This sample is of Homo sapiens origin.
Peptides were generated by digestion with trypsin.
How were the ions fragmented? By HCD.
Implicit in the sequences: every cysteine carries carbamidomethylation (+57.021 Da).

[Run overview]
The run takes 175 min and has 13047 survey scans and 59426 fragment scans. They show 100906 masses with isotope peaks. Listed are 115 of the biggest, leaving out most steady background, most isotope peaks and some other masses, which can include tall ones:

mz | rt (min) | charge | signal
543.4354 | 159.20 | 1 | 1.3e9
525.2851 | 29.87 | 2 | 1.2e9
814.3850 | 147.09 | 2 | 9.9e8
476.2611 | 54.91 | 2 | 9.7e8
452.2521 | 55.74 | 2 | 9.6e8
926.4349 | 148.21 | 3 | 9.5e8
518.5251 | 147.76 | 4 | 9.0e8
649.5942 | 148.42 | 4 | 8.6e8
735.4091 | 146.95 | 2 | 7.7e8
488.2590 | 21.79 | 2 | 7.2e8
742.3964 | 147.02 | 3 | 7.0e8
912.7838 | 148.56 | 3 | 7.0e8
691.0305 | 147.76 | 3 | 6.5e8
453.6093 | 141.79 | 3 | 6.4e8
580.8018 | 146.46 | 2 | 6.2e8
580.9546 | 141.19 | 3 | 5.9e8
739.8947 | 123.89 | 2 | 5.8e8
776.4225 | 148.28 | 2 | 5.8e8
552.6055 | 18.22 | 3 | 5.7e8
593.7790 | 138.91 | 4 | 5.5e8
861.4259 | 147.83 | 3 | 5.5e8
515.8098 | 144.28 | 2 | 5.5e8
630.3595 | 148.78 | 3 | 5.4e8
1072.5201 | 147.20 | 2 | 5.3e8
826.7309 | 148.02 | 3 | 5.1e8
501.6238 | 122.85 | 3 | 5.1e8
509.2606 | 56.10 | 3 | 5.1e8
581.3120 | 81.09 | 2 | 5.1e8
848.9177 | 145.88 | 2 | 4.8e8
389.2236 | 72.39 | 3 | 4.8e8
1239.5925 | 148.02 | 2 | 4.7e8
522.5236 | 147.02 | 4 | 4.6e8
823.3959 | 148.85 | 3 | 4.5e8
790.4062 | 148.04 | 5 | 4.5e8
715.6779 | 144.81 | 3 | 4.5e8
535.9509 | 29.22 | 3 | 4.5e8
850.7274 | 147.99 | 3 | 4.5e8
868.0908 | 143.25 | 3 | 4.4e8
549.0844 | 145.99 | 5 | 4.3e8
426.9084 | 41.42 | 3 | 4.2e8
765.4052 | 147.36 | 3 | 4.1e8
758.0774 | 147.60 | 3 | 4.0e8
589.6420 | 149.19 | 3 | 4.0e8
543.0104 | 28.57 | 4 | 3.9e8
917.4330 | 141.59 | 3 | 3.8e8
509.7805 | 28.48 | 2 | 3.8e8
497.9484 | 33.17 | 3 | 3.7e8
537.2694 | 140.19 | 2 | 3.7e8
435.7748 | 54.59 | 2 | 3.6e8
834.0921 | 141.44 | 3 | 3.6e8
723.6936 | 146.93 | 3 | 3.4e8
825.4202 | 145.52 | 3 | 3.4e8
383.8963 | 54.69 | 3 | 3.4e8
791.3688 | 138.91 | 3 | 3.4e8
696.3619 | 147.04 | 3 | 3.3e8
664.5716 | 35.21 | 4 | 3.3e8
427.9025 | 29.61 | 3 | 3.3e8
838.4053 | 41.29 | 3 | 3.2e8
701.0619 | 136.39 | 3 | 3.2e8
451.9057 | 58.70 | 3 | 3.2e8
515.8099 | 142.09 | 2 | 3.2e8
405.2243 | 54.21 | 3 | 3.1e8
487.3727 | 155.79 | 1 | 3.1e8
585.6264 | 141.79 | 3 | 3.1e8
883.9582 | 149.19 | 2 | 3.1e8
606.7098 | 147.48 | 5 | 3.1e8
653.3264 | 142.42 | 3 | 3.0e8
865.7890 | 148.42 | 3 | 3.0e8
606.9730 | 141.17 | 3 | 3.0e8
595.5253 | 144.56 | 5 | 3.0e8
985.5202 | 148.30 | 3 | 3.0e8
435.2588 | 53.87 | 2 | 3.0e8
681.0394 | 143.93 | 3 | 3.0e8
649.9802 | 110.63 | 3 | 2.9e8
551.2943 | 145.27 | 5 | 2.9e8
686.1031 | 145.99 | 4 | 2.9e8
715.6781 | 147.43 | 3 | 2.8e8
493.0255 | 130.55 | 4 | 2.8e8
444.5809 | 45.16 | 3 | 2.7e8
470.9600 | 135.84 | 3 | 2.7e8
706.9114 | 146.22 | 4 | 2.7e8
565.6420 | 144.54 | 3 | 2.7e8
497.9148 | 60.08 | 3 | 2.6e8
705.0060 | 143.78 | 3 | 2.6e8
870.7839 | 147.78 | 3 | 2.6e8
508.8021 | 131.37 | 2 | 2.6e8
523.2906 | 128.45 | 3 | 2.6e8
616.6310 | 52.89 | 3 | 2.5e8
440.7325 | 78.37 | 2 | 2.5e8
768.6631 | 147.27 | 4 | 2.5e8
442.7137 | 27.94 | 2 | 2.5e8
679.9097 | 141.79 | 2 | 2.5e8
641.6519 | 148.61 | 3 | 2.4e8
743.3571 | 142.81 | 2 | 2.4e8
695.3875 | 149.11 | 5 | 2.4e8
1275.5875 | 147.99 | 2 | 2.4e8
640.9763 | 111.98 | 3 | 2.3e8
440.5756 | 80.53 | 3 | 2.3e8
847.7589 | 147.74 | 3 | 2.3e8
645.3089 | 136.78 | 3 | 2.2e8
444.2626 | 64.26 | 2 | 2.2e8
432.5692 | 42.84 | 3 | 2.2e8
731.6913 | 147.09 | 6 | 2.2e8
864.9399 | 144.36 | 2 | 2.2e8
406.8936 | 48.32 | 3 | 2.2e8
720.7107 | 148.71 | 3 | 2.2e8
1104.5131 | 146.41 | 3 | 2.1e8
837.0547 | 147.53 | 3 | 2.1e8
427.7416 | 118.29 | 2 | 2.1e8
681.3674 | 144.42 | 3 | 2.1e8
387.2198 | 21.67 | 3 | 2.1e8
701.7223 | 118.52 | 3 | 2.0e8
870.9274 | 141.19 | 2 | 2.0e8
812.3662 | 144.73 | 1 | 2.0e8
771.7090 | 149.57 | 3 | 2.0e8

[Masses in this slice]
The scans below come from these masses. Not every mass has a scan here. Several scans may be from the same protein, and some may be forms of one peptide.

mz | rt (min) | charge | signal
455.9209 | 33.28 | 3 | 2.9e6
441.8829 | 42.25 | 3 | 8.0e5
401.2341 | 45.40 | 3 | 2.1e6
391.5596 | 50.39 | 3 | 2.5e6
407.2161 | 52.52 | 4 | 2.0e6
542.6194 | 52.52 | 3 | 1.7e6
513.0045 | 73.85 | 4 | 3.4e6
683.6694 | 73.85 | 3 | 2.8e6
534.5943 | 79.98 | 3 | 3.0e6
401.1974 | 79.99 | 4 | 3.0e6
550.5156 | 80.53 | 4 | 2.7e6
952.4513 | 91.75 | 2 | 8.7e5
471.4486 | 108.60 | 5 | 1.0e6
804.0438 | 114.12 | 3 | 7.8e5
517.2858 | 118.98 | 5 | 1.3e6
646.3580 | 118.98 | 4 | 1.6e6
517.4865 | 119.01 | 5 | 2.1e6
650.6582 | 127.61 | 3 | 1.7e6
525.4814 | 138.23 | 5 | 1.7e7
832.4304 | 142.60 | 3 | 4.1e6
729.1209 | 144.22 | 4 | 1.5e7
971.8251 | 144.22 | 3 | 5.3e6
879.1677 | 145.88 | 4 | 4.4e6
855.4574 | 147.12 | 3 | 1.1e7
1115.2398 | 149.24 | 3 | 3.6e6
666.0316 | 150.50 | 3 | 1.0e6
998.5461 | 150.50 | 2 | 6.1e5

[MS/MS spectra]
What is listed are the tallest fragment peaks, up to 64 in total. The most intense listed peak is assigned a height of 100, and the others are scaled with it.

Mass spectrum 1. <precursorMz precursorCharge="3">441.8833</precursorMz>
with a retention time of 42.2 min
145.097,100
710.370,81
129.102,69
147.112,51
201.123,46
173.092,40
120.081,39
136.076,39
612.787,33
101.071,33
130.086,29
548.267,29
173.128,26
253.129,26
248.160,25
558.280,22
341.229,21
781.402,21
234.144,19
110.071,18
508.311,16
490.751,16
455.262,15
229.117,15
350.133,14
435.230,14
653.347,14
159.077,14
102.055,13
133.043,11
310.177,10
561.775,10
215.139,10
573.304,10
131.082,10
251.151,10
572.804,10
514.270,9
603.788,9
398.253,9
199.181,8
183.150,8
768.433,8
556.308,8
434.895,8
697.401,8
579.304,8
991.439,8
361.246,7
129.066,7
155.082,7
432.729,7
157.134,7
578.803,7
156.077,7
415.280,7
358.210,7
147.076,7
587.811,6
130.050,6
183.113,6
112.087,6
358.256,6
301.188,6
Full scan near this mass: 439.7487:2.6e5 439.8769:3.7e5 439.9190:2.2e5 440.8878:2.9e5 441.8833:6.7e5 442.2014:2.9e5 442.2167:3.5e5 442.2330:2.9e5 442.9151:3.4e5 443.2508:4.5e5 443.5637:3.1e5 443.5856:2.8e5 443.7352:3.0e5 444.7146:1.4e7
Best candidate: VEDMQRSMLSK [high, 90%]
Identified fragments: 147.112 is y(1) +K; 234.144 is y(2) +S; 490.751 is y(8)(2+); 548.267 is y(9)(2+) +D; 612.787 is y(10)(2+) +E; 229.117 is b(2) +VE; 129.102 is y(1)-H2O; 130.086 is y(1)-NH3; 603.788 is y(10)-H2O(2+); 201.123 is a(2); 101.071 is Q immonium; 102.055 is E immonium; 112.087 is R-NH3 immonium
Probably mixed in: TASDFITK (2+), giving 173.092 is b(2); 248.160 is y(2); 361.246 is y(3); 508.311 is y(4); 710.370 is y(6); 781.402 is y(7)

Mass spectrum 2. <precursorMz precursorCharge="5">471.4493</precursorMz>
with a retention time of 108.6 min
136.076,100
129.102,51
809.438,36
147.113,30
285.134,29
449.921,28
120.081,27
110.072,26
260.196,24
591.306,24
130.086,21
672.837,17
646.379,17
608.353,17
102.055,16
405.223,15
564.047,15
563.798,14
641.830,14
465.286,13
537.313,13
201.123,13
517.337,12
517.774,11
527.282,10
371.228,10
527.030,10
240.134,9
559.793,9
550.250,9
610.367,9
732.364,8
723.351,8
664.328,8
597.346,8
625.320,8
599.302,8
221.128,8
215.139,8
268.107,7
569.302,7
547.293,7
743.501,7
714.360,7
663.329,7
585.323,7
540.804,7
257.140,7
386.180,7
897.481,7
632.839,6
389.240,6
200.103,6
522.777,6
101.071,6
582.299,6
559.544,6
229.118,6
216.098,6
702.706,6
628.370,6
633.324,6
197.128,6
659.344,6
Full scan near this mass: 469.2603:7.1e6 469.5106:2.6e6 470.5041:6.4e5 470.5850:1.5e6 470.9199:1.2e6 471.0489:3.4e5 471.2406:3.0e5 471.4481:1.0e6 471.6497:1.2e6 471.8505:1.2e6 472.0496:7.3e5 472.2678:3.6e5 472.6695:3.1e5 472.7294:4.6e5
Best candidate: TFHSQLLRPSDYVYEKEIK [very high, 99%]
Identified fragments: 147.113 is y(1) +K; 260.196 is y(2) +I; 389.240 is y(3) +E; 517.337 is y(4) +K; 646.379 is y(5) +E; 809.438 is y(6) +Y; 405.223 is y(6)(2+); 547.293 is y(13)(3+); 386.180 is b(3) +TFH; 714.360 is b(6) +SQL; 540.804 is b(9)(2+) +LRP; 641.830 is b(11)(2+) +SD; 129.102 is y(1)-H2O; 130.086 is y(1)-NH3; 371.228 is y(3)-H2O; 628.370 is y(5)-H2O; 527.282 is y(8)-H2O(2+); 633.324 is b(11)-NH3(2+); 221.128 is a(2); 216.098 is internal SQ; 257.140 is internal FH-CO; 285.134 is internal FH; 550.250 is internal YEKE; 101.071 is Q immonium; 102.055 is E immonium; 110.072 is H immonium; 120.081 is F immonium; 136.076 is Y immonium

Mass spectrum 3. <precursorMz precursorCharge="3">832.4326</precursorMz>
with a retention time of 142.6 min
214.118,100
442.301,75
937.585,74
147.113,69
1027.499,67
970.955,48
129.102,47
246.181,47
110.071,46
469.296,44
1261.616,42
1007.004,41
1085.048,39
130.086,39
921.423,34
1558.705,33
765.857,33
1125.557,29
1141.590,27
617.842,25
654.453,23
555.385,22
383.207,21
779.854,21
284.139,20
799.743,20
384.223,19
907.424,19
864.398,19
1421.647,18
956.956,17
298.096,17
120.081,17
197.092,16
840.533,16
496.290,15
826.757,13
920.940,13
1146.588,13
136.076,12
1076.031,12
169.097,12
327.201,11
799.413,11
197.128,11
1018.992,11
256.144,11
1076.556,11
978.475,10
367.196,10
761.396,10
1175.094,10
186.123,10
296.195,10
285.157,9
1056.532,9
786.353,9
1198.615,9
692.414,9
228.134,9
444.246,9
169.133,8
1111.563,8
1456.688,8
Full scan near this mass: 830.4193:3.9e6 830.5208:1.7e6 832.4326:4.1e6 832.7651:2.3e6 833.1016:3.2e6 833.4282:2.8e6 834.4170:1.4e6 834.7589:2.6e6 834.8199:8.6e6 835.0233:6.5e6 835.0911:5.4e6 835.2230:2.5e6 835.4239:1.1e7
Best candidate: VNLGVGAYRTDDCHPWVLPVVK [very high, 99%]
Identified fragments: 147.113 is y(1) +K; 246.181 is y(2) +V; 442.301 is y(4) +PV; 555.385 is y(5) +L; 654.453 is y(6) +V; 840.533 is y(7) +W; 937.585 is y(8) +P; 469.296 is y(8)(2+); 617.842 is y(10)(2+) +CH; 1007.004 is y(17)(2+); 1056.532 is y(18)(2+) +V; 1085.048 is y(19)(2+) +G; 1141.590 is y(20)(2+) +L; 761.396 is y(20)(3+); 1198.615 is y(21)(2+) +N; 799.413 is y(21)(3+); 214.118 is b(2) +VN; 327.201 is b(3) +L; 384.223 is b(4) +G; 1146.588 is b(11); 1261.616 is b(12) +D; 1421.647 is b(13) +C; 1558.705 is b(14) +H; 779.854 is b(14)(2+); 921.423 is b(16)(2+) +PW; 970.955 is b(17)(2+) +V; 1027.499 is b(18)(2+) +L; 1076.031 is b(19)(2+) +P; 1125.557 is b(20)(2+) +V; 1175.094 is b(21)(2+) +V; 129.102 is y(1)-H2O; 130.086 is y(1)-NH3; 197.092 is b(2)-NH3; 367.196 is b(4)-NH3; 1018.992 is b(18)-NH3(2+); 186.123 is a(2); 826.757 is parent-NH3(3+); 169.133 is internal PV-CO; 197.128 is internal PV; 228.134 is internal NL; 256.144 is internal PW-CO; 284.139 is internal PW; 285.157 is internal NLG; 296.195 is internal PVV; 298.096 is internal CH; 383.207 is internal PWV; 496.290 is internal PWVL; 692.414 is internal PWVLPV; 110.071 is H immonium; 136.076 is Y immonium; 799.743 is y(21)(3+) 13C

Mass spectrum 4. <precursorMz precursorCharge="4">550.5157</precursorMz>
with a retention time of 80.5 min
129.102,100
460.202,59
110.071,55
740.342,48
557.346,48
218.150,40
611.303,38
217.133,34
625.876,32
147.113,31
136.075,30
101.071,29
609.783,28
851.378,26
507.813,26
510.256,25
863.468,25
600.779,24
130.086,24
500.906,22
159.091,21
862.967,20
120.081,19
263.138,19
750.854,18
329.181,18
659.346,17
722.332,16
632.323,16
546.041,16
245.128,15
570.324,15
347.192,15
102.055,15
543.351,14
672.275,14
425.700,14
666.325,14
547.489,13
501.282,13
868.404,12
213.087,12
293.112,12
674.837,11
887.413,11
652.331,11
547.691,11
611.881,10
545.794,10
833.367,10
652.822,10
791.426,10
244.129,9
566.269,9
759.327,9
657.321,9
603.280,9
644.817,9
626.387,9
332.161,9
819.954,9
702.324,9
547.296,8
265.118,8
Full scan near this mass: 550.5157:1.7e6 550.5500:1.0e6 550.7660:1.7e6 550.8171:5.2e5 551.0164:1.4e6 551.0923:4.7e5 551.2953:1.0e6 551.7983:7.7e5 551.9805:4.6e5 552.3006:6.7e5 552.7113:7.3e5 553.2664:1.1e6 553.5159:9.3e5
Best candidate: KDTDPDSKPFSLQETYEAK [very high, 99%]
Identified fragments: 147.113 is y(1) +K; 218.150 is y(2) +A; 347.192 is y(3) +E; 510.256 is y(4) +Y; 611.303 is y(5) +T; 740.342 is y(6) +E; 868.404 is y(7) +Q; 244.129 is b(2) +KD; 460.202 is b(4) +TD; 672.275 is b(6) +PD; 887.413 is b(8) +SK; 566.269 is b(10)(2+) +PF; 609.783 is b(11)(2+) +S; 666.325 is b(12)(2+) +L; 129.102 is y(1)-H2O; 130.086 is y(1)-NH3; 329.181 is y(3)-H2O; 722.332 is y(6)-H2O; 851.378 is y(7)-NH3; 425.700 is y(7)-H2O(2+); 600.779 is b(11)-H2O(2+); 657.321 is b(12)-H2O(2+); 213.087 is internal DP; 217.133 is internal PF-CO; 245.128 is internal PF; 265.118 is internal TY; 293.112 is internal YE; 332.161 is internal PFS; 101.071 is Q immonium; 102.055 is E immonium; 120.081 is F immonium; 136.075 is Y immonium

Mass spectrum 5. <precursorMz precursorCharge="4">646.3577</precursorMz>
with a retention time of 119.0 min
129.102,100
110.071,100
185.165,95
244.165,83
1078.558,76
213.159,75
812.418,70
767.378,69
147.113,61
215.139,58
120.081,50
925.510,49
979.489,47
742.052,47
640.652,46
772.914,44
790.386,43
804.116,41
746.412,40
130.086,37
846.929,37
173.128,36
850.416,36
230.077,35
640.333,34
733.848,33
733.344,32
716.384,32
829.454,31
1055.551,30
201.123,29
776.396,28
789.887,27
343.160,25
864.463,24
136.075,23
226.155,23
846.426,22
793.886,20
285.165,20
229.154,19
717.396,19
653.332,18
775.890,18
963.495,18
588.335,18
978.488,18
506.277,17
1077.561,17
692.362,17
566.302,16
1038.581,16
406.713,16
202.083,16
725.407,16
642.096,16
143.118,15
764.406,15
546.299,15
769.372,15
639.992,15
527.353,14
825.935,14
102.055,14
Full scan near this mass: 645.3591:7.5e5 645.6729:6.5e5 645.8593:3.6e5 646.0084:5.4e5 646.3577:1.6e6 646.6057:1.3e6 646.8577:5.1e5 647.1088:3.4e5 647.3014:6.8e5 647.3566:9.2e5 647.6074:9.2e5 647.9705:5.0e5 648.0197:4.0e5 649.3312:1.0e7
Best candidate: NDIVHRDIKPENLLISHNDVLK [very high, 99%]
Identified fragments: 147.113 is y(1) +K; 588.335 is y(5); 812.418 is y(7) +SH; 406.713 is y(7)(2+); 925.510 is y(8) +I; 1038.581 is y(9) +L; 746.412 is y(13)(2+); 230.077 is b(2) +ND; 343.160 is b(3) +I; 850.416 is b(7); 963.495 is b(8) +I; 546.299 is b(9)(2+) +K; 772.914 is b(13)(2+); 829.454 is b(14)(2+) +L; 742.052 is b(19)(3+); 129.102 is y(1)-H2O; 130.086 is y(1)-NH3; 764.406 is b(13)-NH3(2+); 202.083 is a(2); 642.096 is parent-NH3(4+); 102.055 is E immonium; 110.071 is H immonium
Probably mixed in: RGAPPSSNIEDFHGLLPK (3+), giving 244.165 is y(2); 285.165 is b(3); 527.353 is y(5); 566.302 is b(6); 653.332 is b(7); 767.378 is b(8); 1055.551 is y(9)

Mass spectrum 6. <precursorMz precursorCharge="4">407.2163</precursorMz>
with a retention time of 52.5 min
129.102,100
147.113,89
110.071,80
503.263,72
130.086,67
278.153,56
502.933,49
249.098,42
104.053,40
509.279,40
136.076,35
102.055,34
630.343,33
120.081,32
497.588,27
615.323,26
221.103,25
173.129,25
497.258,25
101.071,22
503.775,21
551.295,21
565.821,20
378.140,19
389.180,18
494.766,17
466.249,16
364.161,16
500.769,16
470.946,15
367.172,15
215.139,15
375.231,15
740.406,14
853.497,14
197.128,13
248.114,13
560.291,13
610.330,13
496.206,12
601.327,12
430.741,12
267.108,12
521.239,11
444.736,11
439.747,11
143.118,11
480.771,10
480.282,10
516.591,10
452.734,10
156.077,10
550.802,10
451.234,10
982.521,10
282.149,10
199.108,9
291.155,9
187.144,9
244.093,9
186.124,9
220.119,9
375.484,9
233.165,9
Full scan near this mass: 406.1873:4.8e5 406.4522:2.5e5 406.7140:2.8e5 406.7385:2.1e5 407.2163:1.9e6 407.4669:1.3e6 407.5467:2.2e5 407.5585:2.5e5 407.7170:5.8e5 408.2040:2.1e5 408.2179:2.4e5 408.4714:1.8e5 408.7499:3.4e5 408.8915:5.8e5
Best candidate: TQHEILRQVNEMK [very high, 99%]
Identified fragments: 147.113 is y(1) +K; 278.153 is y(2) +M; 521.239 is y(4) +NE; 452.734 is y(7)(2+) +RQV; 509.279 is y(8)(2+) +L; 565.821 is y(9)(2+) +I; 630.343 is y(10)(2+) +E; 466.249 is y(11)(3+) +H; 367.172 is b(3) +TQH; 439.747 is b(7)(2+); 503.775 is b(8)(2+) +Q; 610.330 is b(10)(2+) +VN; 129.102 is y(1)-H2O; 130.086 is y(1)-NH3; 500.769 is y(8)-NH3(2+); 430.741 is b(7)-H2O(2+); 494.766 is b(8)-H2O(2+); 601.327 is b(10)-H2O(2+); 244.093 is internal NE; 249.098 is internal HE-H2O; 267.108 is internal HE; 101.071 is Q immonium; 102.055 is E immonium; 104.053 is M immonium; 110.071 is H immonium

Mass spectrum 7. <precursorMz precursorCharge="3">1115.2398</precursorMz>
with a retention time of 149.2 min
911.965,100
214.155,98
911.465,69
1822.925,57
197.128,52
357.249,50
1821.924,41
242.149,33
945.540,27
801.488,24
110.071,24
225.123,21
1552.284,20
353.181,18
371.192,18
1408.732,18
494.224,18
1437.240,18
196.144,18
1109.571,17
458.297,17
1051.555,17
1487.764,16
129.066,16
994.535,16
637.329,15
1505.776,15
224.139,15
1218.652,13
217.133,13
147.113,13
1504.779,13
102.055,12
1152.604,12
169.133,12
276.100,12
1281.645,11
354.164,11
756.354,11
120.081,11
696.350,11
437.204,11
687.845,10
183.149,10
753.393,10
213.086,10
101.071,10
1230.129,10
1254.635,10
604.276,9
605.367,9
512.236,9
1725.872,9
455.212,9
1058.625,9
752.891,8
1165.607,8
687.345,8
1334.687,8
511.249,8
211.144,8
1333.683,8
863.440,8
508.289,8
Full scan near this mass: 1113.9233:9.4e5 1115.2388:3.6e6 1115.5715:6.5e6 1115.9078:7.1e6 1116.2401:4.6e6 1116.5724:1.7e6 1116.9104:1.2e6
Best candidate: QIETGPFLEAVSHLPPFFDCLGSPVFTPIK [high, 90%]
Identified fragments: 147.113 is y(1) +K; 357.249 is y(3) +PI; 458.297 is y(4) +T; 605.367 is y(5) +F; 801.488 is y(7) +PV; 945.540 is y(9) +GS; 1058.625 is y(10) +L; 1218.652 is y(11) +C; 1333.683 is y(12) +D; 1821.924 is y(16); 911.465 is y(16)(2+); 242.149 is b(2) +QI; 371.192 is b(3) +E; 224.139 is b(2)-H2O; 225.123 is b(2)-NH3; 353.181 is b(3)-H2O; 354.164 is b(3)-NH3; 455.212 is b(4)-NH3; 511.249 is b(5)-H2O; 512.236 is b(5)-NH3; 756.354 is b(7)-NH3; 1254.635 is b(12)-H2O; 696.350 is b(13)-H2O(2+); 1504.779 is b(14)-H2O; 1505.776 is b(14)-NH3; 752.891 is b(14)-H2O(2+); 101.071 is a(1); 214.155 is a(2); 1109.571 is parent-NH3(3+); 169.133 is internal PV-CO; 183.149 is internal LP-CO; 197.128 is internal PV; 211.144 is internal LP; 604.276 is internal PPFFD; 102.055 is E immonium; 110.071 is H immonium; 120.081 is F immonium; 753.393 is b(14)-H2O(2+) 13C; 911.965 is y(16)(2+) 13C; 1334.687 is y(12) 13C; 1822.925 is y(16) 13C

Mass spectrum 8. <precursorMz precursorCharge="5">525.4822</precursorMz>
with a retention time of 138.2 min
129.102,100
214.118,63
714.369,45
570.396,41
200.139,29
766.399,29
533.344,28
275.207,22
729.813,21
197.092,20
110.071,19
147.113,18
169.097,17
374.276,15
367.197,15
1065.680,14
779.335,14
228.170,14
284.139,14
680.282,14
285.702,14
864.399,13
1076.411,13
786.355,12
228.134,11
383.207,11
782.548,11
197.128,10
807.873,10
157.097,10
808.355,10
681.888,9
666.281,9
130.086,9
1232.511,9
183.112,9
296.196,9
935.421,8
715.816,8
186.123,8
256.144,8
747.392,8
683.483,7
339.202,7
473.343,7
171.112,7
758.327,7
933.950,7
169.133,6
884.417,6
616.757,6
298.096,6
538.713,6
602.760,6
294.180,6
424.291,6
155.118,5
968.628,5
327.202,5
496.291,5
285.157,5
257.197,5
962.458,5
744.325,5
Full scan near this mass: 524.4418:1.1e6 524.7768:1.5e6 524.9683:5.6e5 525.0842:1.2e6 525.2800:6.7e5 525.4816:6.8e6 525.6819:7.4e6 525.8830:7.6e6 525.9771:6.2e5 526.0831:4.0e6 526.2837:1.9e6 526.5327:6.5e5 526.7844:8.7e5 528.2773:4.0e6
Compared with scan 3, this peptide measures about 128.10 Da heavier. Recurring here: scan 3's b(2), b(3) and y(1). Shifted by that mass: scan 3's y(2) to 374.276 (y(3) here), y(4) to 570.396 (y(5) here), y(5) to 683.483 (y(6) here), y(6) to 782.548 (y(7) here), y(7) to 968.628 (y(8) here).
Best candidate: VNLGVGAYRTDDCHPWVLPVVKK [very high, 99%]
Identified fragments: 147.113 is y(1) +K; 275.207 is y(2) +K; 374.276 is y(3) +V; 473.343 is y(4) +V; 570.396 is y(5) +P; 285.702 is y(5)(2+); 683.483 is y(6) +L; 782.548 is y(7) +V; 968.628 is y(8) +W; 1065.680 is y(9) +P; 533.344 is y(9)(2+); 681.888 is y(11)(2+) +CH; 714.369 is y(18)(3+); 747.392 is y(19)(3+) +V; 766.399 is y(20)(3+) +G; 214.118 is b(2) +VN; 327.202 is b(3) +L; 129.102 is y(1)-H2O; 130.086 is y(1)-NH3; 257.197 is y(2)-H2O; 197.092 is b(2)-NH3; 367.197 is b(4)-NH3; 186.123 is a(2); 157.097 is internal GV; 169.133 is internal PV-CO; 171.112 is internal LG; 197.128 is internal PV; 200.139 is internal NL-CO; 228.134 is internal NL; 228.170 is internal VK; 256.144 is internal PW-CO; 284.139 is internal PW; 285.157 is internal NLG; 296.196 is internal PVV; 298.096 is internal CH; 383.207 is internal PWV; 424.291 is internal PVVK; 496.291 is internal PWVL; 110.071 is H immonium

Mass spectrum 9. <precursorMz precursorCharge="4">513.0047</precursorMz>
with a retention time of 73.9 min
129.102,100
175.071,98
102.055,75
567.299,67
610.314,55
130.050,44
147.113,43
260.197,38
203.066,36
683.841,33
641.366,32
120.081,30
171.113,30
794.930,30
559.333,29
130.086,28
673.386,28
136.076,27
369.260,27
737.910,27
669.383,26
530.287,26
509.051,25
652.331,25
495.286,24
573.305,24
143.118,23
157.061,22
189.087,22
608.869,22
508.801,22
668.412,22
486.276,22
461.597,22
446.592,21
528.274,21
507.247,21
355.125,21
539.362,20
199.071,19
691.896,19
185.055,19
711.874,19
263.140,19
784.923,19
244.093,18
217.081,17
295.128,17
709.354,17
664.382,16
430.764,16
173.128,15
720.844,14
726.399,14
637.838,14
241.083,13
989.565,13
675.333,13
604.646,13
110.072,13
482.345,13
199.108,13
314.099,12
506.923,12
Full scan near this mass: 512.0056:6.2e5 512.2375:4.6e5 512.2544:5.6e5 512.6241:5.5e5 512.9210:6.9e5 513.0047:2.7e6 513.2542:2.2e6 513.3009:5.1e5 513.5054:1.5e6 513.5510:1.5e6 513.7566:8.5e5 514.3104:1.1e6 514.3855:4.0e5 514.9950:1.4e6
Best candidate: DSEENEEVKETTLRELK [very high, 99%]
Identified fragments: 147.113 is y(1) +K; 260.197 is y(2) +L; 430.764 is y(7)(2+); 989.565 is y(8) +E; 495.286 is y(8)(2+); 559.333 is y(9)(2+) +K; 608.869 is y(10)(2+) +V; 673.386 is y(11)(2+) +E; 737.910 is y(12)(2+) +E; 794.930 is y(13)(2+) +N; 530.287 is y(13)(3+); 573.305 is y(14)(3+) +E; 203.066 is b(2) +DS; 129.102 is y(1)-H2O; 130.086 is y(1)-NH3; 486.276 is y(8)-H2O(2+); 664.382 is y(11)-H2O(2+); 185.055 is b(2)-H2O; 314.099 is b(3)-H2O; 175.071 is a(2); 102.055 is E immonium

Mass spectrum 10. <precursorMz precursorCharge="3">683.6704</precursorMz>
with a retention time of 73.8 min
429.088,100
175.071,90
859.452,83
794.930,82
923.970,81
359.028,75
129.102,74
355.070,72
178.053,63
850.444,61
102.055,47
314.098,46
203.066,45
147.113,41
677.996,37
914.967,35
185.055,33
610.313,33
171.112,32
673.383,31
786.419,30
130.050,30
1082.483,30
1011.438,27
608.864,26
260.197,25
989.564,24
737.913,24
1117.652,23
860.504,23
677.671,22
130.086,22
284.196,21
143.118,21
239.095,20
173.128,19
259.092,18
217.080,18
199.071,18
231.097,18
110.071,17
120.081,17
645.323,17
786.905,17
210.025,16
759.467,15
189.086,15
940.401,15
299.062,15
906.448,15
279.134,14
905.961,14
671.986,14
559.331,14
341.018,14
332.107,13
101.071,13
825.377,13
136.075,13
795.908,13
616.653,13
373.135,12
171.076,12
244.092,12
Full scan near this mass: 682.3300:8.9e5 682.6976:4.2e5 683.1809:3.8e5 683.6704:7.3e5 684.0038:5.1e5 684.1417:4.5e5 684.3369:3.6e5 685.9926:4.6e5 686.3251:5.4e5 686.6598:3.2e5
The same neutral mass as scan 9, at another charge and at about the same time. The peaks in common include scan 9's y(1), y(2), y(8), y(9)(2+), y(10)(2+), y(11)(2+), y(12)(2+) and y(13)(2+).
Best candidate: DSEENEEVKETTLRELK [very high, 99%]
Identified fragments: 147.113 is y(1) +K; 260.197 is y(2) +L; 759.467 is y(6); 860.504 is y(7) +T; 989.564 is y(8) +E; 1117.652 is y(9) +K; 559.331 is y(9)(2+); 608.864 is y(10)(2+) +V; 673.383 is y(11)(2+) +E; 737.913 is y(12)(2+) +E; 794.930 is y(13)(2+) +N; 859.452 is y(14)(2+) +E; 923.970 is y(15)(2+) +E; 645.323 is y(16)(3+) +S; 203.066 is b(2) +DS; 332.107 is b(3) +E; 129.102 is y(1)-H2O; 130.086 is y(1)-NH3; 786.419 is y(13)-NH3(2+); 850.444 is y(14)-H2O(2+); 914.967 is y(15)-H2O(2+); 185.055 is b(2)-H2O; 314.098 is b(3)-H2O; 175.071 is a(2); 677.671 is parent-H2O(3+); 677.996 is parent-NH3(3+); 189.086 is internal SE-CO; 199.071 is internal SE-H2O; 217.080 is internal SE; 231.097 is internal ET; 244.092 is internal EN; 259.092 is internal EE; 373.135 is internal EEN; 102.055 is E immonium

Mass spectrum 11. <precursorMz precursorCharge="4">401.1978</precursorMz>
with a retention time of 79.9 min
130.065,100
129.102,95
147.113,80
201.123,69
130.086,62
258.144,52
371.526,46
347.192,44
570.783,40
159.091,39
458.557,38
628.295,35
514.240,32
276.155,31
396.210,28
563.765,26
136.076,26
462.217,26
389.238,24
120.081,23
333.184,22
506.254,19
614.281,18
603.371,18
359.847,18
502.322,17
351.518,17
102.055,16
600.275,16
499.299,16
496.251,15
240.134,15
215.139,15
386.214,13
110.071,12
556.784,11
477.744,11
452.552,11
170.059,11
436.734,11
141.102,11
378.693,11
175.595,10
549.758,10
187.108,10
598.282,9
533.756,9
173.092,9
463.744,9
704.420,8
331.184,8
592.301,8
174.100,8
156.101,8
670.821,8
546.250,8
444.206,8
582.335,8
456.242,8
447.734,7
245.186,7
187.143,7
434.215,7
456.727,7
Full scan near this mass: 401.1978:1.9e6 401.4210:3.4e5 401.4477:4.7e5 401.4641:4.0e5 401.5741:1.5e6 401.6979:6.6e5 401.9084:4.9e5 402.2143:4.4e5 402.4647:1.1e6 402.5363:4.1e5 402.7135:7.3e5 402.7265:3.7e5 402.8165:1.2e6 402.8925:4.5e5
Best candidate: DIRSYRYWDAEK [very high, 99%]
Identified fragments: 147.113 is y(1) +K; 276.155 is y(2) +E; 347.192 is y(3) +A; 174.100 is y(3)(2+); 462.217 is y(4) +D; 458.557 is y(10)(3+); 496.251 is y(11)(3+) +I; 396.210 is b(6)(2+); 477.744 is b(7)(2+) +Y; 570.783 is b(8)(2+) +W; 628.295 is b(9)(2+) +D; 129.102 is y(1)-H2O; 130.086 is y(1)-NH3; 258.144 is y(2)-H2O; 444.206 is y(4)-H2O; 600.275 is y(9)-H2O(2+); 201.123 is a(2); 102.055 is E immonium; 136.076 is Y immonium; 159.091 is W immonium

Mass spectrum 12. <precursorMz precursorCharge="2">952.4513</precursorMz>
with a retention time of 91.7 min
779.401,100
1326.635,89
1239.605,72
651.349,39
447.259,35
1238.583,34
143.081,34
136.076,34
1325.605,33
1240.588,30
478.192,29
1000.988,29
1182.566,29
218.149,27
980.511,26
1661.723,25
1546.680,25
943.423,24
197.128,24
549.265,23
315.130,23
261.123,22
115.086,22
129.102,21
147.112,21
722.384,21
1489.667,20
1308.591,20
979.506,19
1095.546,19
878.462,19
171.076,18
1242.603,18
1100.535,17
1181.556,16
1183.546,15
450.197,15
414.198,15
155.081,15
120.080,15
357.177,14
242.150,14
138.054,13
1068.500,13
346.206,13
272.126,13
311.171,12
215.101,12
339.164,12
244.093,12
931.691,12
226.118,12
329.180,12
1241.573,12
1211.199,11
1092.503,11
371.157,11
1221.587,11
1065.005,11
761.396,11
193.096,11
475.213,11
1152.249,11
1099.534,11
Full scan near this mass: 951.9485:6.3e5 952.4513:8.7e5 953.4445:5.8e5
Best candidate: unidentified

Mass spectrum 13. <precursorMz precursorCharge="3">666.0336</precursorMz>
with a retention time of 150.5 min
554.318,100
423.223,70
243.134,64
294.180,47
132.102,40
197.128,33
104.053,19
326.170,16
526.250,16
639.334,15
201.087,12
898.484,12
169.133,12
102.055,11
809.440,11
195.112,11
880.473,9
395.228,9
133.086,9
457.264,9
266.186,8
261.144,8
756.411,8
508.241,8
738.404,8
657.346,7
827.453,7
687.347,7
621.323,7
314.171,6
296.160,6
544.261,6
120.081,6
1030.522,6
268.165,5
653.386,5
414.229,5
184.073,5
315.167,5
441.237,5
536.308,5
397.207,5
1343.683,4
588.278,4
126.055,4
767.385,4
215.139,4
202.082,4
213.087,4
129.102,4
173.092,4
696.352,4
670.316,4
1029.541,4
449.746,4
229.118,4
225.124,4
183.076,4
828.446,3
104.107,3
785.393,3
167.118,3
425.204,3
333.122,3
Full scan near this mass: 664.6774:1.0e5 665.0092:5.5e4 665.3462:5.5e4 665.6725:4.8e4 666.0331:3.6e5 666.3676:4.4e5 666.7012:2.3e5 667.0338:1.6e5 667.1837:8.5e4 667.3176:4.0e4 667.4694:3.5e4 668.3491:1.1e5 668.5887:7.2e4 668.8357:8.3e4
Best candidate: EAIETIVAAMSNLVPPVEL [high, 90%]
Identified fragments: 132.102 is y(1) +L; 261.144 is y(2) +E; 457.264 is y(4) +PV; 554.318 is y(5) +P; 653.386 is y(6) +V; 201.087 is b(2) +EA; 314.171 is b(3) +I; 544.261 is b(5) +ET; 657.346 is b(6) +I; 756.411 is b(7) +V; 827.453 is b(8) +A; 898.484 is b(9) +A; 1343.683 is b(13); 243.134 is y(2)-H2O; 536.308 is y(5)-H2O; 183.076 is b(2)-H2O; 296.160 is b(3)-H2O; 425.204 is b(4)-H2O; 526.250 is b(5)-H2O; 639.334 is b(6)-H2O; 738.404 is b(7)-H2O; 809.440 is b(8)-H2O; 880.473 is b(9)-H2O; 102.055 is a(1); 173.092 is a(2); 167.118 is internal PP-CO; 169.133 is internal VP-CO; 184.073 is internal SN-H2O; 195.112 is internal PP; 197.128 is internal VP; 202.082 is internal SN; 215.139 is internal TI; 229.118 is internal VE; 294.180 is internal VPP; 315.167 is internal SNL; 326.170 is internal PVE; 333.122 is internal MSN; 423.223 is internal PPVE; 104.053 is M immonium

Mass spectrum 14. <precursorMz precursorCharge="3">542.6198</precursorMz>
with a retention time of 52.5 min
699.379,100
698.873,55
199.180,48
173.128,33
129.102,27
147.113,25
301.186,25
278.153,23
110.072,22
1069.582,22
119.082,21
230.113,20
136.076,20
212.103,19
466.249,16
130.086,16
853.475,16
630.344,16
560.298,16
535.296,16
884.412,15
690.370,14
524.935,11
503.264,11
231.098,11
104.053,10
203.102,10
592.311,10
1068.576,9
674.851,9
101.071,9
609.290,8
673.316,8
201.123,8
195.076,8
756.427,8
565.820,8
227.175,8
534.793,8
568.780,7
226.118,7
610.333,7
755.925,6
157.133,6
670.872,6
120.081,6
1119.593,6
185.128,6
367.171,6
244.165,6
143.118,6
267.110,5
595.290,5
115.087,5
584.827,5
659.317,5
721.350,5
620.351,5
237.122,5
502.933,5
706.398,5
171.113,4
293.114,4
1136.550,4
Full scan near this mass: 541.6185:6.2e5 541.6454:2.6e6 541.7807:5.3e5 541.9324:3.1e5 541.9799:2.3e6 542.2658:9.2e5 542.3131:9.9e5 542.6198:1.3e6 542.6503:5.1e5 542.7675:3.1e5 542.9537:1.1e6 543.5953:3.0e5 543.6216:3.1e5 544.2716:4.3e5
The same neutral mass as scan 6, in a different charge state and at about the same time. Shared peaks include that scan's b(3), b(10)(2+), y(1), y(2), y(9)(2+), y(10)(2+) and y(11)(3+).
Best candidate: TQHEILRQVNEMK [very high, 99%]
Identified fragments: 147.113 is y(1) +K; 278.153 is y(2) +M; 565.820 is y(9)(2+); 630.344 is y(10)(2+) +E; 698.873 is y(11)(2+) +H; 466.249 is y(11)(3+); 230.113 is b(2) +TQ; 367.171 is b(3) +H; 610.333 is b(10)(2+); 674.851 is b(11)(2+) +E; 129.102 is y(1)-H2O; 130.086 is y(1)-NH3; 212.103 is b(2)-H2O; 101.071 is Q immonium; 104.053 is M immonium; 110.072 is H immonium
Probably mixed in: SIYEYQPGK (2+), giving 201.123 is b(2); 301.186 is y(3); 592.311 is y(5); 721.350 is y(6); 884.412 is y(7)

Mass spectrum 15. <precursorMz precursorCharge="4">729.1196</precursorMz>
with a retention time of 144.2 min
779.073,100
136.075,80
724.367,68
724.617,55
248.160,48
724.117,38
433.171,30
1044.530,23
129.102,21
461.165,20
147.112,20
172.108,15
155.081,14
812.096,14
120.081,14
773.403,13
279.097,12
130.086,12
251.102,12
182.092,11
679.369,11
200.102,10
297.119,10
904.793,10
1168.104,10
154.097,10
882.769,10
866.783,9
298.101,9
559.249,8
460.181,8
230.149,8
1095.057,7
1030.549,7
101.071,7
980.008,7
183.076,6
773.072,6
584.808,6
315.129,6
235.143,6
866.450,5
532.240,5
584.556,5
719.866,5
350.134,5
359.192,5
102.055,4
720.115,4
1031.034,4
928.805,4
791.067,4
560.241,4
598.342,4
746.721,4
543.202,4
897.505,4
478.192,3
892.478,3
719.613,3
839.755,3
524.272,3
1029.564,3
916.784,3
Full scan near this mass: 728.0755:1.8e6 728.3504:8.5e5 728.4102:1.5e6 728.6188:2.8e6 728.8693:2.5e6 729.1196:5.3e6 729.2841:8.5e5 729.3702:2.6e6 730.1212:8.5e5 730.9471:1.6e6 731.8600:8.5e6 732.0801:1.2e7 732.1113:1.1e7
Best candidate: QADYVPSDQDLLRCRVLTSGIFETK at M+2 [high, 90%]
Identified fragments: 147.112 is y(1) +K; 248.160 is y(2) +T; 524.272 is y(4) +FE; 598.342 is y(15)(3+); 679.369 is y(17)(3+) +QD; 746.721 is y(19)(3+) +SD; 1168.104 is y(20)(2+) +P; 779.073 is y(20)(3+); 812.096 is y(21)(3+) +V; 866.450 is y(22)(3+) +Y; 904.793 is y(23)(3+) +D; 200.102 is b(2) +QA; 315.129 is b(3) +D; 478.192 is b(4) +Y; 129.102 is y(1)-H2O; 130.086 is y(1)-NH3; 230.149 is y(2)-H2O; 359.192 is y(3)-H2O; 182.092 is b(2)-H2O; 183.076 is b(2)-NH3; 297.119 is b(3)-H2O; 298.101 is b(3)-NH3; 460.181 is b(4)-H2O; 461.165 is b(4)-NH3; 559.249 is b(5)-H2O; 101.071 is a(1); 172.108 is a(2); 724.117 is parent-H2O(4+); 724.367 is parent-NH3(4+); 251.102 is internal DY-CO; 279.097 is internal DY; 350.134 is internal ADY; 543.202 is internal PSDQD; 102.055 is E immonium; 120.081 is F immonium; 136.075 is Y immonium; 724.617 is parent-NH3(4+) 13C; 866.783 is y(22)(3+) 13C

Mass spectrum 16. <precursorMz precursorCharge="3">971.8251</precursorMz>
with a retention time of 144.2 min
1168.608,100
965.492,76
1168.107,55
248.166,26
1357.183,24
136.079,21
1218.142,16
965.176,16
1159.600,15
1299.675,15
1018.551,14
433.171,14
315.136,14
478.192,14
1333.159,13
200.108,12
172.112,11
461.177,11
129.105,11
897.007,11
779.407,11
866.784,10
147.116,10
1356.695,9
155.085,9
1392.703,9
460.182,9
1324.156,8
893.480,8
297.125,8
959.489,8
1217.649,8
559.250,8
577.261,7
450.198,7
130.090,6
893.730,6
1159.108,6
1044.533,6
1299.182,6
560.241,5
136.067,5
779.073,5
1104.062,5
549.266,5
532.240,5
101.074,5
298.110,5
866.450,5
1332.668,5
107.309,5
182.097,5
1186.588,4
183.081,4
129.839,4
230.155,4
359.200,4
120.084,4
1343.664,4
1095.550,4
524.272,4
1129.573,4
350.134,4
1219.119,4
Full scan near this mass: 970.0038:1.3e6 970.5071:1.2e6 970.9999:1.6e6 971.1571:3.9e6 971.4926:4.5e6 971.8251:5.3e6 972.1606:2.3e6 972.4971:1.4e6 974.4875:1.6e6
Best candidate: QADYVPSDQDLLRCRVLTSGIFETK at M+2 [high, 90%]
Identified fragments: 524.272 is y(4); 897.007 is y(15)(2+); 1018.551 is y(17)(2+) +QD; 1168.107 is y(20)(2+) +PSD; 1217.649 is y(21)(2+) +V; 1299.182 is y(22)(2+) +Y; 866.450 is y(22)(3+); 1356.695 is y(23)(2+) +D; 478.192 is b(4); 577.261 is b(5) +V; 1332.668 is b(23)(2+); 1159.108 is y(20)-H2O(2+); 1159.600 is y(20)-NH3(2+); 460.182 is b(4)-H2O; 559.250 is b(5)-H2O; 560.241 is b(5)-NH3; 1324.156 is b(23)-NH3(2+); 450.198 is a(4); 549.266 is a(5); 965.492 is parent-NH3(3+); 350.134 is internal ADY; 866.784 is y(22)(3+) 13C; 1168.608 is y(20)(2+) 13C; 1218.142 is y(21)(2+) 13C; 1299.675 is y(22)(2+) 13C; 1333.159 is b(23)(2+) 13C

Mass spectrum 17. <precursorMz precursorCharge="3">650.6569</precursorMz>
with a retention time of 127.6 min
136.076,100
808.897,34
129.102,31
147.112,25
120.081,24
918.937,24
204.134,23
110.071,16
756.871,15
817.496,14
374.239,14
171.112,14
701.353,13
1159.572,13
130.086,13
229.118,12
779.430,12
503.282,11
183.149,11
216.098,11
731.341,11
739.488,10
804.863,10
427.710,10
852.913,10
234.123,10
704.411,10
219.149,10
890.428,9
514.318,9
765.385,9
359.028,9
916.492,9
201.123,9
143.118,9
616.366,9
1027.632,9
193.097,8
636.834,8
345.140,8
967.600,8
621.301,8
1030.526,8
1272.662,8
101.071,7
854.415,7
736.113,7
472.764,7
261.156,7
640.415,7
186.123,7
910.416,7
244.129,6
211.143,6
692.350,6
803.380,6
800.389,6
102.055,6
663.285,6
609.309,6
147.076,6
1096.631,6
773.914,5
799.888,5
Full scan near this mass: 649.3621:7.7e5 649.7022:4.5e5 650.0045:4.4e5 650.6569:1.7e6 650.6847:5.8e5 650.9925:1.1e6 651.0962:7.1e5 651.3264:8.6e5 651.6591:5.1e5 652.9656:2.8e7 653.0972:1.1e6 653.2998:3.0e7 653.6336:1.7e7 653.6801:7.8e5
Best candidate: LGYSQEIENHYIEGLGK [very high, 99%]
Identified fragments: 147.112 is y(1) +K; 204.134 is y(2) +G; 374.239 is y(4) +GL; 503.282 is y(5) +E; 616.366 is y(6) +I; 779.430 is y(7) +Y; 916.492 is y(8) +H; 1030.526 is y(9) +N; 1159.572 is y(10) +E; 1272.662 is y(11) +I; 636.834 is y(11)(2+); 701.353 is y(12)(2+) +E; 765.385 is y(13)(2+) +Q; 808.897 is y(14)(2+) +S; 890.428 is y(15)(2+) +Y; 918.937 is y(16)(2+) +G; 171.112 is b(2) +LG; 129.102 is y(1)-H2O; 130.086 is y(1)-NH3; 186.123 is y(2)-H2O; 692.350 is y(12)-H2O(2+); 756.871 is y(13)-NH3(2+); 799.888 is y(14)-H2O(2+); 800.389 is y(14)-NH3(2+); 143.118 is a(2); 216.098 is internal SQ; 345.140 is internal SQE; 101.071 is Q immonium; 102.055 is E immonium; 110.071 is H immonium; 136.076 is Y immonium

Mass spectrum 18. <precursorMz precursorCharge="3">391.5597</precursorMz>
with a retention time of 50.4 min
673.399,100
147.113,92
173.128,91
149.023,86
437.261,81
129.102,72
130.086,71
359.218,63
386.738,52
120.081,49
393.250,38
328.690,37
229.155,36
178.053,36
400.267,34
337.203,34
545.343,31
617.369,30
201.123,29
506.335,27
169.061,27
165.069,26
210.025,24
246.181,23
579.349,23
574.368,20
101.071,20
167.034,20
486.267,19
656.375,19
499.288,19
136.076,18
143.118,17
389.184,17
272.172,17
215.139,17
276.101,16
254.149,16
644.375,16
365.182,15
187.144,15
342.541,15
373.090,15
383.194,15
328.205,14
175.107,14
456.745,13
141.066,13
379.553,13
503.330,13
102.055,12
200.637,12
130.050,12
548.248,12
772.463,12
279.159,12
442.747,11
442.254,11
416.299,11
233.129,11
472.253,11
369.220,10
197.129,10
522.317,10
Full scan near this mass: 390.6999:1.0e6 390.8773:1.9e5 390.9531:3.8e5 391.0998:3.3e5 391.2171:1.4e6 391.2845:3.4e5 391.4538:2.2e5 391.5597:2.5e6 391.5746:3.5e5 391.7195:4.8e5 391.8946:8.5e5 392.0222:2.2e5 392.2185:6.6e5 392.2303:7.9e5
Best candidate: EGLTVQERLK [very high, 99%]
Identified fragments: 147.113 is y(1) +K; 416.299 is y(3) +RL; 545.343 is y(4) +E; 673.399 is y(5) +Q; 337.203 is y(5)(2+); 772.463 is y(6) +V; 386.738 is y(6)(2+); 437.261 is y(7)(2+) +T; 522.317 is y(9)(2+) +GL; 129.102 is y(1)-H2O; 130.086 is y(1)-NH3; 656.375 is y(5)-NH3; 328.690 is y(5)-NH3(2+); 169.061 is b(2)-H2O; 383.194 is b(4)-H2O; 102.055 is a(1); 101.071 is Q immonium

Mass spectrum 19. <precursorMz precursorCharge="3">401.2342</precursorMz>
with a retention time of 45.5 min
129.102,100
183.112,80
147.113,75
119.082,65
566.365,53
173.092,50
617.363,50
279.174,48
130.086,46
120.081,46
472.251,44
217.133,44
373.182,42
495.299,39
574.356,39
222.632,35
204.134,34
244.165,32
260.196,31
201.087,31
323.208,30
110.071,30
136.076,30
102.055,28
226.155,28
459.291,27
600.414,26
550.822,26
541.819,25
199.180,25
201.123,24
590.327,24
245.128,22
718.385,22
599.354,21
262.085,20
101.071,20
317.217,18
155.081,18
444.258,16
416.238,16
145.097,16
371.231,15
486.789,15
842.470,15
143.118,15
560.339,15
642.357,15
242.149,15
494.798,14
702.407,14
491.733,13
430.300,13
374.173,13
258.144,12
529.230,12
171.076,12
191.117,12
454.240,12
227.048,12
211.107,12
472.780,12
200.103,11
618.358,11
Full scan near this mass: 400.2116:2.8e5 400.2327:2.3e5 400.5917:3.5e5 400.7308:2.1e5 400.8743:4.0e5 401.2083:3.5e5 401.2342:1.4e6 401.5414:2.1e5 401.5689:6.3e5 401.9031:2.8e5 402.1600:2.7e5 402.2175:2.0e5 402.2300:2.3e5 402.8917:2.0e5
Best candidate: TDRVLGTAQLK [very high, 99%]
Identified fragments: 147.113 is y(1) +K; 260.196 is y(2) +L; 459.291 is y(4) +AQ; 560.339 is y(5) +T; 617.363 is y(6) +G; 550.822 is y(10)(2+); 373.182 is b(3) +TDR; 472.251 is b(4) +V; 642.357 is b(6) +LG; 129.102 is y(1)-H2O; 130.086 is y(1)-NH3; 371.231 is y(3)-NH3; 599.354 is y(6)-H2O; 541.819 is y(10)-H2O(2+); 454.240 is b(4)-H2O; 444.258 is a(4); 101.071 is Q immonium

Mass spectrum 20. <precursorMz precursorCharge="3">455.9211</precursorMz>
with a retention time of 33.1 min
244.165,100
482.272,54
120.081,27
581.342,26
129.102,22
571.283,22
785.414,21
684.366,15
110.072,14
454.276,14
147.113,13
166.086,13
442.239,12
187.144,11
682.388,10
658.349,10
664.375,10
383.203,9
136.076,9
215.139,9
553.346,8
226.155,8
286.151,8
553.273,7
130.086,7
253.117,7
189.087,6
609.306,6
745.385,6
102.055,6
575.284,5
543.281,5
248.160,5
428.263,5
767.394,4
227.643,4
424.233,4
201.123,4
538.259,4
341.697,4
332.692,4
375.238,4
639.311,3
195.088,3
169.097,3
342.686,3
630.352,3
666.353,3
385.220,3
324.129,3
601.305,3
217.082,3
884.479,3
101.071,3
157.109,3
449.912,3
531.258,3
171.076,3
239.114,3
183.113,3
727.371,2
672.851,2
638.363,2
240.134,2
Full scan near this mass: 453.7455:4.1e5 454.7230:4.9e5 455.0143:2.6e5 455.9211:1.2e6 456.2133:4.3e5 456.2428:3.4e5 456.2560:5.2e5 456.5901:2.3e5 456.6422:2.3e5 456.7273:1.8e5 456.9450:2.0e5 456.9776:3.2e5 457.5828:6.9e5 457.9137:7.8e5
Best candidate: GNLAGASLSPLHTK [moderate, 65%]; else something else [very low, 35%]
Identified fragments: 147.113 is y(1) +K; 248.160 is y(2) +T; 385.220 is y(3) +H; 682.388 is y(6) +SPL; 341.697 is y(6)(2+); 571.283 is b(7); 684.366 is b(8) +L; 129.102 is y(1)-H2O; 130.086 is y(1)-NH3; 664.375 is y(6)-H2O; 332.692 is y(6)-H2O(2+); 553.273 is b(7)-H2O; 666.353 is b(8)-H2O; 449.912 is parent-H2O(3+); 110.072 is H immonium

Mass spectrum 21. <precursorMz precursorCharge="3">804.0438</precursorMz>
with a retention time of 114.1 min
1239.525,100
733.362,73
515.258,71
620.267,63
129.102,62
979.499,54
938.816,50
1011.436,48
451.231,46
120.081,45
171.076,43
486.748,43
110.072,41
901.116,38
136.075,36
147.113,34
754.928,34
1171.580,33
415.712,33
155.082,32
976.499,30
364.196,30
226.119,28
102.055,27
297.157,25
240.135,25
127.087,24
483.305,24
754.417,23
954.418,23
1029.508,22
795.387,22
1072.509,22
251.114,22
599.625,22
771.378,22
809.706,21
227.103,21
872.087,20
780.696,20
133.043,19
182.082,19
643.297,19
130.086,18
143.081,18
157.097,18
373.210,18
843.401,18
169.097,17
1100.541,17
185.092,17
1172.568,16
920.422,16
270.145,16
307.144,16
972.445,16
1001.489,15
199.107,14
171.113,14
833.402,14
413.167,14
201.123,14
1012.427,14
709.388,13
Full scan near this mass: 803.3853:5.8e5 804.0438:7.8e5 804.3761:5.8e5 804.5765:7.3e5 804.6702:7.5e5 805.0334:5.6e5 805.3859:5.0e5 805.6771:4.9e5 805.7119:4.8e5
Best candidate: [Acetyl]-AHIPSGGAPAAGAAPMGPQYCVCK [very high, 99%]
Identified fragments: 147.113 is y(1) +K; 307.144 is y(2) +C; 954.418 is y(7); 1011.436 is y(8) +G; 1239.525 is y(10) +PM; 620.267 is y(10)(2+); 251.114 is b(2) +[Acetyl]-AH; 364.196 is b(3) +I; 733.362 is b(8); 415.712 is b(9)(2+) +P; 451.231 is b(10)(2+) +A; 486.748 is b(11)(2+) +A; 1029.508 is b(12) +G; 515.258 is b(12)(2+); 1100.541 is b(13) +A; 1171.580 is b(14) +A; 129.102 is y(1)-H2O; 130.086 is y(1)-NH3; 127.087 is internal GP-CO; 143.081 is internal AA; 155.082 is internal GP; 157.097 is internal PS-CO; 169.097 is internal AP; 185.092 is internal PS; 226.119 is internal PQ; 240.135 is internal APA; 297.157 is internal GAPA; 110.072 is H immonium; 133.043 is C(cam) immonium; 136.075 is Y immonium

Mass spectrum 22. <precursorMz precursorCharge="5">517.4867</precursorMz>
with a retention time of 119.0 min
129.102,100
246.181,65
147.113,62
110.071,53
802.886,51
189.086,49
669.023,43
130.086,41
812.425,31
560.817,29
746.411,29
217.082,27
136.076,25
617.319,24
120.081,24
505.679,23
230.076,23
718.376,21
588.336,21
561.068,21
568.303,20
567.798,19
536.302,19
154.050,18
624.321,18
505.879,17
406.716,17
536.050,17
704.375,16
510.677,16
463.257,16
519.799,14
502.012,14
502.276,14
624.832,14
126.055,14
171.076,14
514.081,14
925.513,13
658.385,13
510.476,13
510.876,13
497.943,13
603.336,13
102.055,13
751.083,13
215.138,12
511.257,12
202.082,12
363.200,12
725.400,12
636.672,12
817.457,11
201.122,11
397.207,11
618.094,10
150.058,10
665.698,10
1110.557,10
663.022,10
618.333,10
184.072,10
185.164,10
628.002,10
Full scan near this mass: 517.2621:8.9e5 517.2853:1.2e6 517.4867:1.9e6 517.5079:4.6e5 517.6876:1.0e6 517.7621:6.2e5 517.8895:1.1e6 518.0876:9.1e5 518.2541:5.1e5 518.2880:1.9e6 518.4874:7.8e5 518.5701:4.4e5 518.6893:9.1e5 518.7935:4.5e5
Best candidate: NDIVHRDIKPENLLISHNDVLK at M+1 [high, 90%]
Identified fragments: 147.113 is y(1) +K; 588.336 is y(5); 725.400 is y(6) +H; 363.200 is y(6)(2+); 812.425 is y(7) +S; 406.716 is y(7)(2+); 925.513 is y(8) +I; 463.257 is y(8)(2+); 519.799 is y(9)(2+) +L; 746.411 is y(13)(2+); 497.943 is y(13)(3+); 230.076 is b(2) +ND; 665.698 is b(17)(3+); 129.102 is y(1)-H2O; 130.086 is y(1)-NH3; 202.082 is a(2); 102.055 is E immonium; 110.071 is H immonium

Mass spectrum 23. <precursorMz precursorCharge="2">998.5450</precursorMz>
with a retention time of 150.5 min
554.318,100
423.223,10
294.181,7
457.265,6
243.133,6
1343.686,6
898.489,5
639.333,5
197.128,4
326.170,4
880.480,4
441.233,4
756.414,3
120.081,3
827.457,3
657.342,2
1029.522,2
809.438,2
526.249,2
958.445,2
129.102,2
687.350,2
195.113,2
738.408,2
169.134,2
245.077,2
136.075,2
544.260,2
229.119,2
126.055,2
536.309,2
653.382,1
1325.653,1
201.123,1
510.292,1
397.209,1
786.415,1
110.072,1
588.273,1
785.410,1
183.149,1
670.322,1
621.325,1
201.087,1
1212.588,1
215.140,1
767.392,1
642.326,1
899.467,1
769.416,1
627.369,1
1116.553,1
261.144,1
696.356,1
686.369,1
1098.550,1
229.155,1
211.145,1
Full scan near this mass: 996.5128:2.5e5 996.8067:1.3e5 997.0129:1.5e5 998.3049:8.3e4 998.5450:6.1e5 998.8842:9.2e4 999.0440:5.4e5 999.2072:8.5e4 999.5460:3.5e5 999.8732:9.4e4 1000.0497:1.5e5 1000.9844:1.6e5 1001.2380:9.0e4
The same neutral mass as scan 13, in a different charge state and at about the same time. The peaks in common include that scan's b(7), b(8), b(9), b(13), y(2), y(4), y(5) and y(6).
Best candidate: EAIETIVAAMSNLVPPVEL [high, 90%]
Identified fragments: 261.144 is y(2) +EL; 457.265 is y(4) +PV; 554.318 is y(5) +P; 653.382 is y(6) +V; 201.087 is b(2) +EA; 544.260 is b(5) +IET; 657.342 is b(6) +I; 756.414 is b(7) +V; 827.457 is b(8) +A; 898.489 is b(9) +A; 1029.522 is b(10) +M; 1116.553 is b(11) +S; 1343.686 is b(13) +NL; 243.133 is y(2)-H2O; 536.309 is y(5)-H2O; 526.249 is b(5)-H2O; 639.333 is b(6)-H2O; 738.408 is b(7)-H2O; 809.438 is b(8)-H2O; 880.480 is b(9)-H2O; 1098.550 is b(11)-H2O; 1212.588 is b(12)-H2O; 169.134 is internal VP-CO; 195.113 is internal PP; 197.128 is internal VP; 201.123 is internal VE-CO; 215.140 is internal TI; 229.119 is internal VE; 294.181 is internal VPP; 326.170 is internal PVE; 423.223 is internal PPVE

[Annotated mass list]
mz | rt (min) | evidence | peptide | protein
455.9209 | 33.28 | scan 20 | GNLAGASLSPLHTK (uncertain) | CDKL5, if the peptide is right
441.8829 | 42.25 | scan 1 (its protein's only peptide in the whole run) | VEDMQRSMLSK | GOLGA3 (rests on one peptide)
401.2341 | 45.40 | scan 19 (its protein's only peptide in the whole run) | TDRVLGTAQLK | CC2D1A (rests on one peptide)
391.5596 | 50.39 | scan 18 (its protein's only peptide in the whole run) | EGLTVQERLK | MPRIP (rests on one peptide)
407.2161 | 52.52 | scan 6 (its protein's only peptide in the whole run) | TQHEILRQVNEMK | LMAN1 (rests on one peptide)
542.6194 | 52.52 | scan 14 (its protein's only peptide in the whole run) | TQHEILRQVNEMK | LMAN1 (rests on one peptide)
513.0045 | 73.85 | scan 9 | DSEENEEVKETTLRELK | CDKL5
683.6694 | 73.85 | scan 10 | DSEENEEVKETTLRELK | CDKL5
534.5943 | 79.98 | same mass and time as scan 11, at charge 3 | DIRSYRYWDAEK | GOT1
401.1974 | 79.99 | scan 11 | DIRSYRYWDAEK | GOT1
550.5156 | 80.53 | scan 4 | KDTDPDSKPFSLQETYEAK | SEPTIN11 (or a close relative)
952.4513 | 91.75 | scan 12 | not assigned | -
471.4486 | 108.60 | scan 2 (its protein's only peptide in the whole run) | TFHSQLLRPSDYVYEKEIK | TMEM132B (rests on one peptide)
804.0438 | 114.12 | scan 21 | [Acetyl]-AHIPSGGAPAAGAAPMGPQYCVCK | CPNE2
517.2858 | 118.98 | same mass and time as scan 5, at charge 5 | NDIVHRDIKPENLLISHNDVLK | CDKL5
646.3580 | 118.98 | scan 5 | NDIVHRDIKPENLLISHNDVLK | CDKL5
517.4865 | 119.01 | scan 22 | NDIVHRDIKPENLLISHNDVLK at M+1 | CDKL5
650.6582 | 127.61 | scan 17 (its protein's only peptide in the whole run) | LGYSQEIENHYIEGLGK | NWD2 (rests on one peptide)
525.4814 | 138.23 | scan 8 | VNLGVGAYRTDDCHPWVLPVVKK | GOT1
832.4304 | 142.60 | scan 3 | VNLGVGAYRTDDCHPWVLPVVK | GOT1
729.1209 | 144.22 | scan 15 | QADYVPSDQDLLRCRVLTSGIFETK at M+2 | GNAS
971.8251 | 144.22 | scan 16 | QADYVPSDQDLLRCRVLTSGIFETK at M+2 | GNAS
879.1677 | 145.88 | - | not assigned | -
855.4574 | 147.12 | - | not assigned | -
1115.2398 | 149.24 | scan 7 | QIETGPFLEAVSHLPPFFDCLGSPVFTPIK | GLTP
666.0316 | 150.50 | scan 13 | EAIETIVAAMSNLVPPVEL | GNAS
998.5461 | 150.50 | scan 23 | EAIETIVAAMSNLVPPVEL | GNAS

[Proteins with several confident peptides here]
- Scans 3, 8 and 11: 3 peptides of Aspartate aminotransferase, cytoplasmic (GOT1, P17174). These scans cover residues 34-56 and 155-166 of its 413 residues.
- Scans 5, 9, 10 and 22: 2 peptides of Cyclin-dependent kinase-like 5 (CDKL5, O76039). These scans cover residues 46-62 and 129-150 of its 960 residues. Scan 20 may belong here too.
- Scans 13, 15, 16 and 23: 2 peptides of Guanine nucleotide-binding protein G(s) subunit alpha isoforms short (GNAS, P63092). These scans cover residues 101-119 and 187-211 of its 394 residues.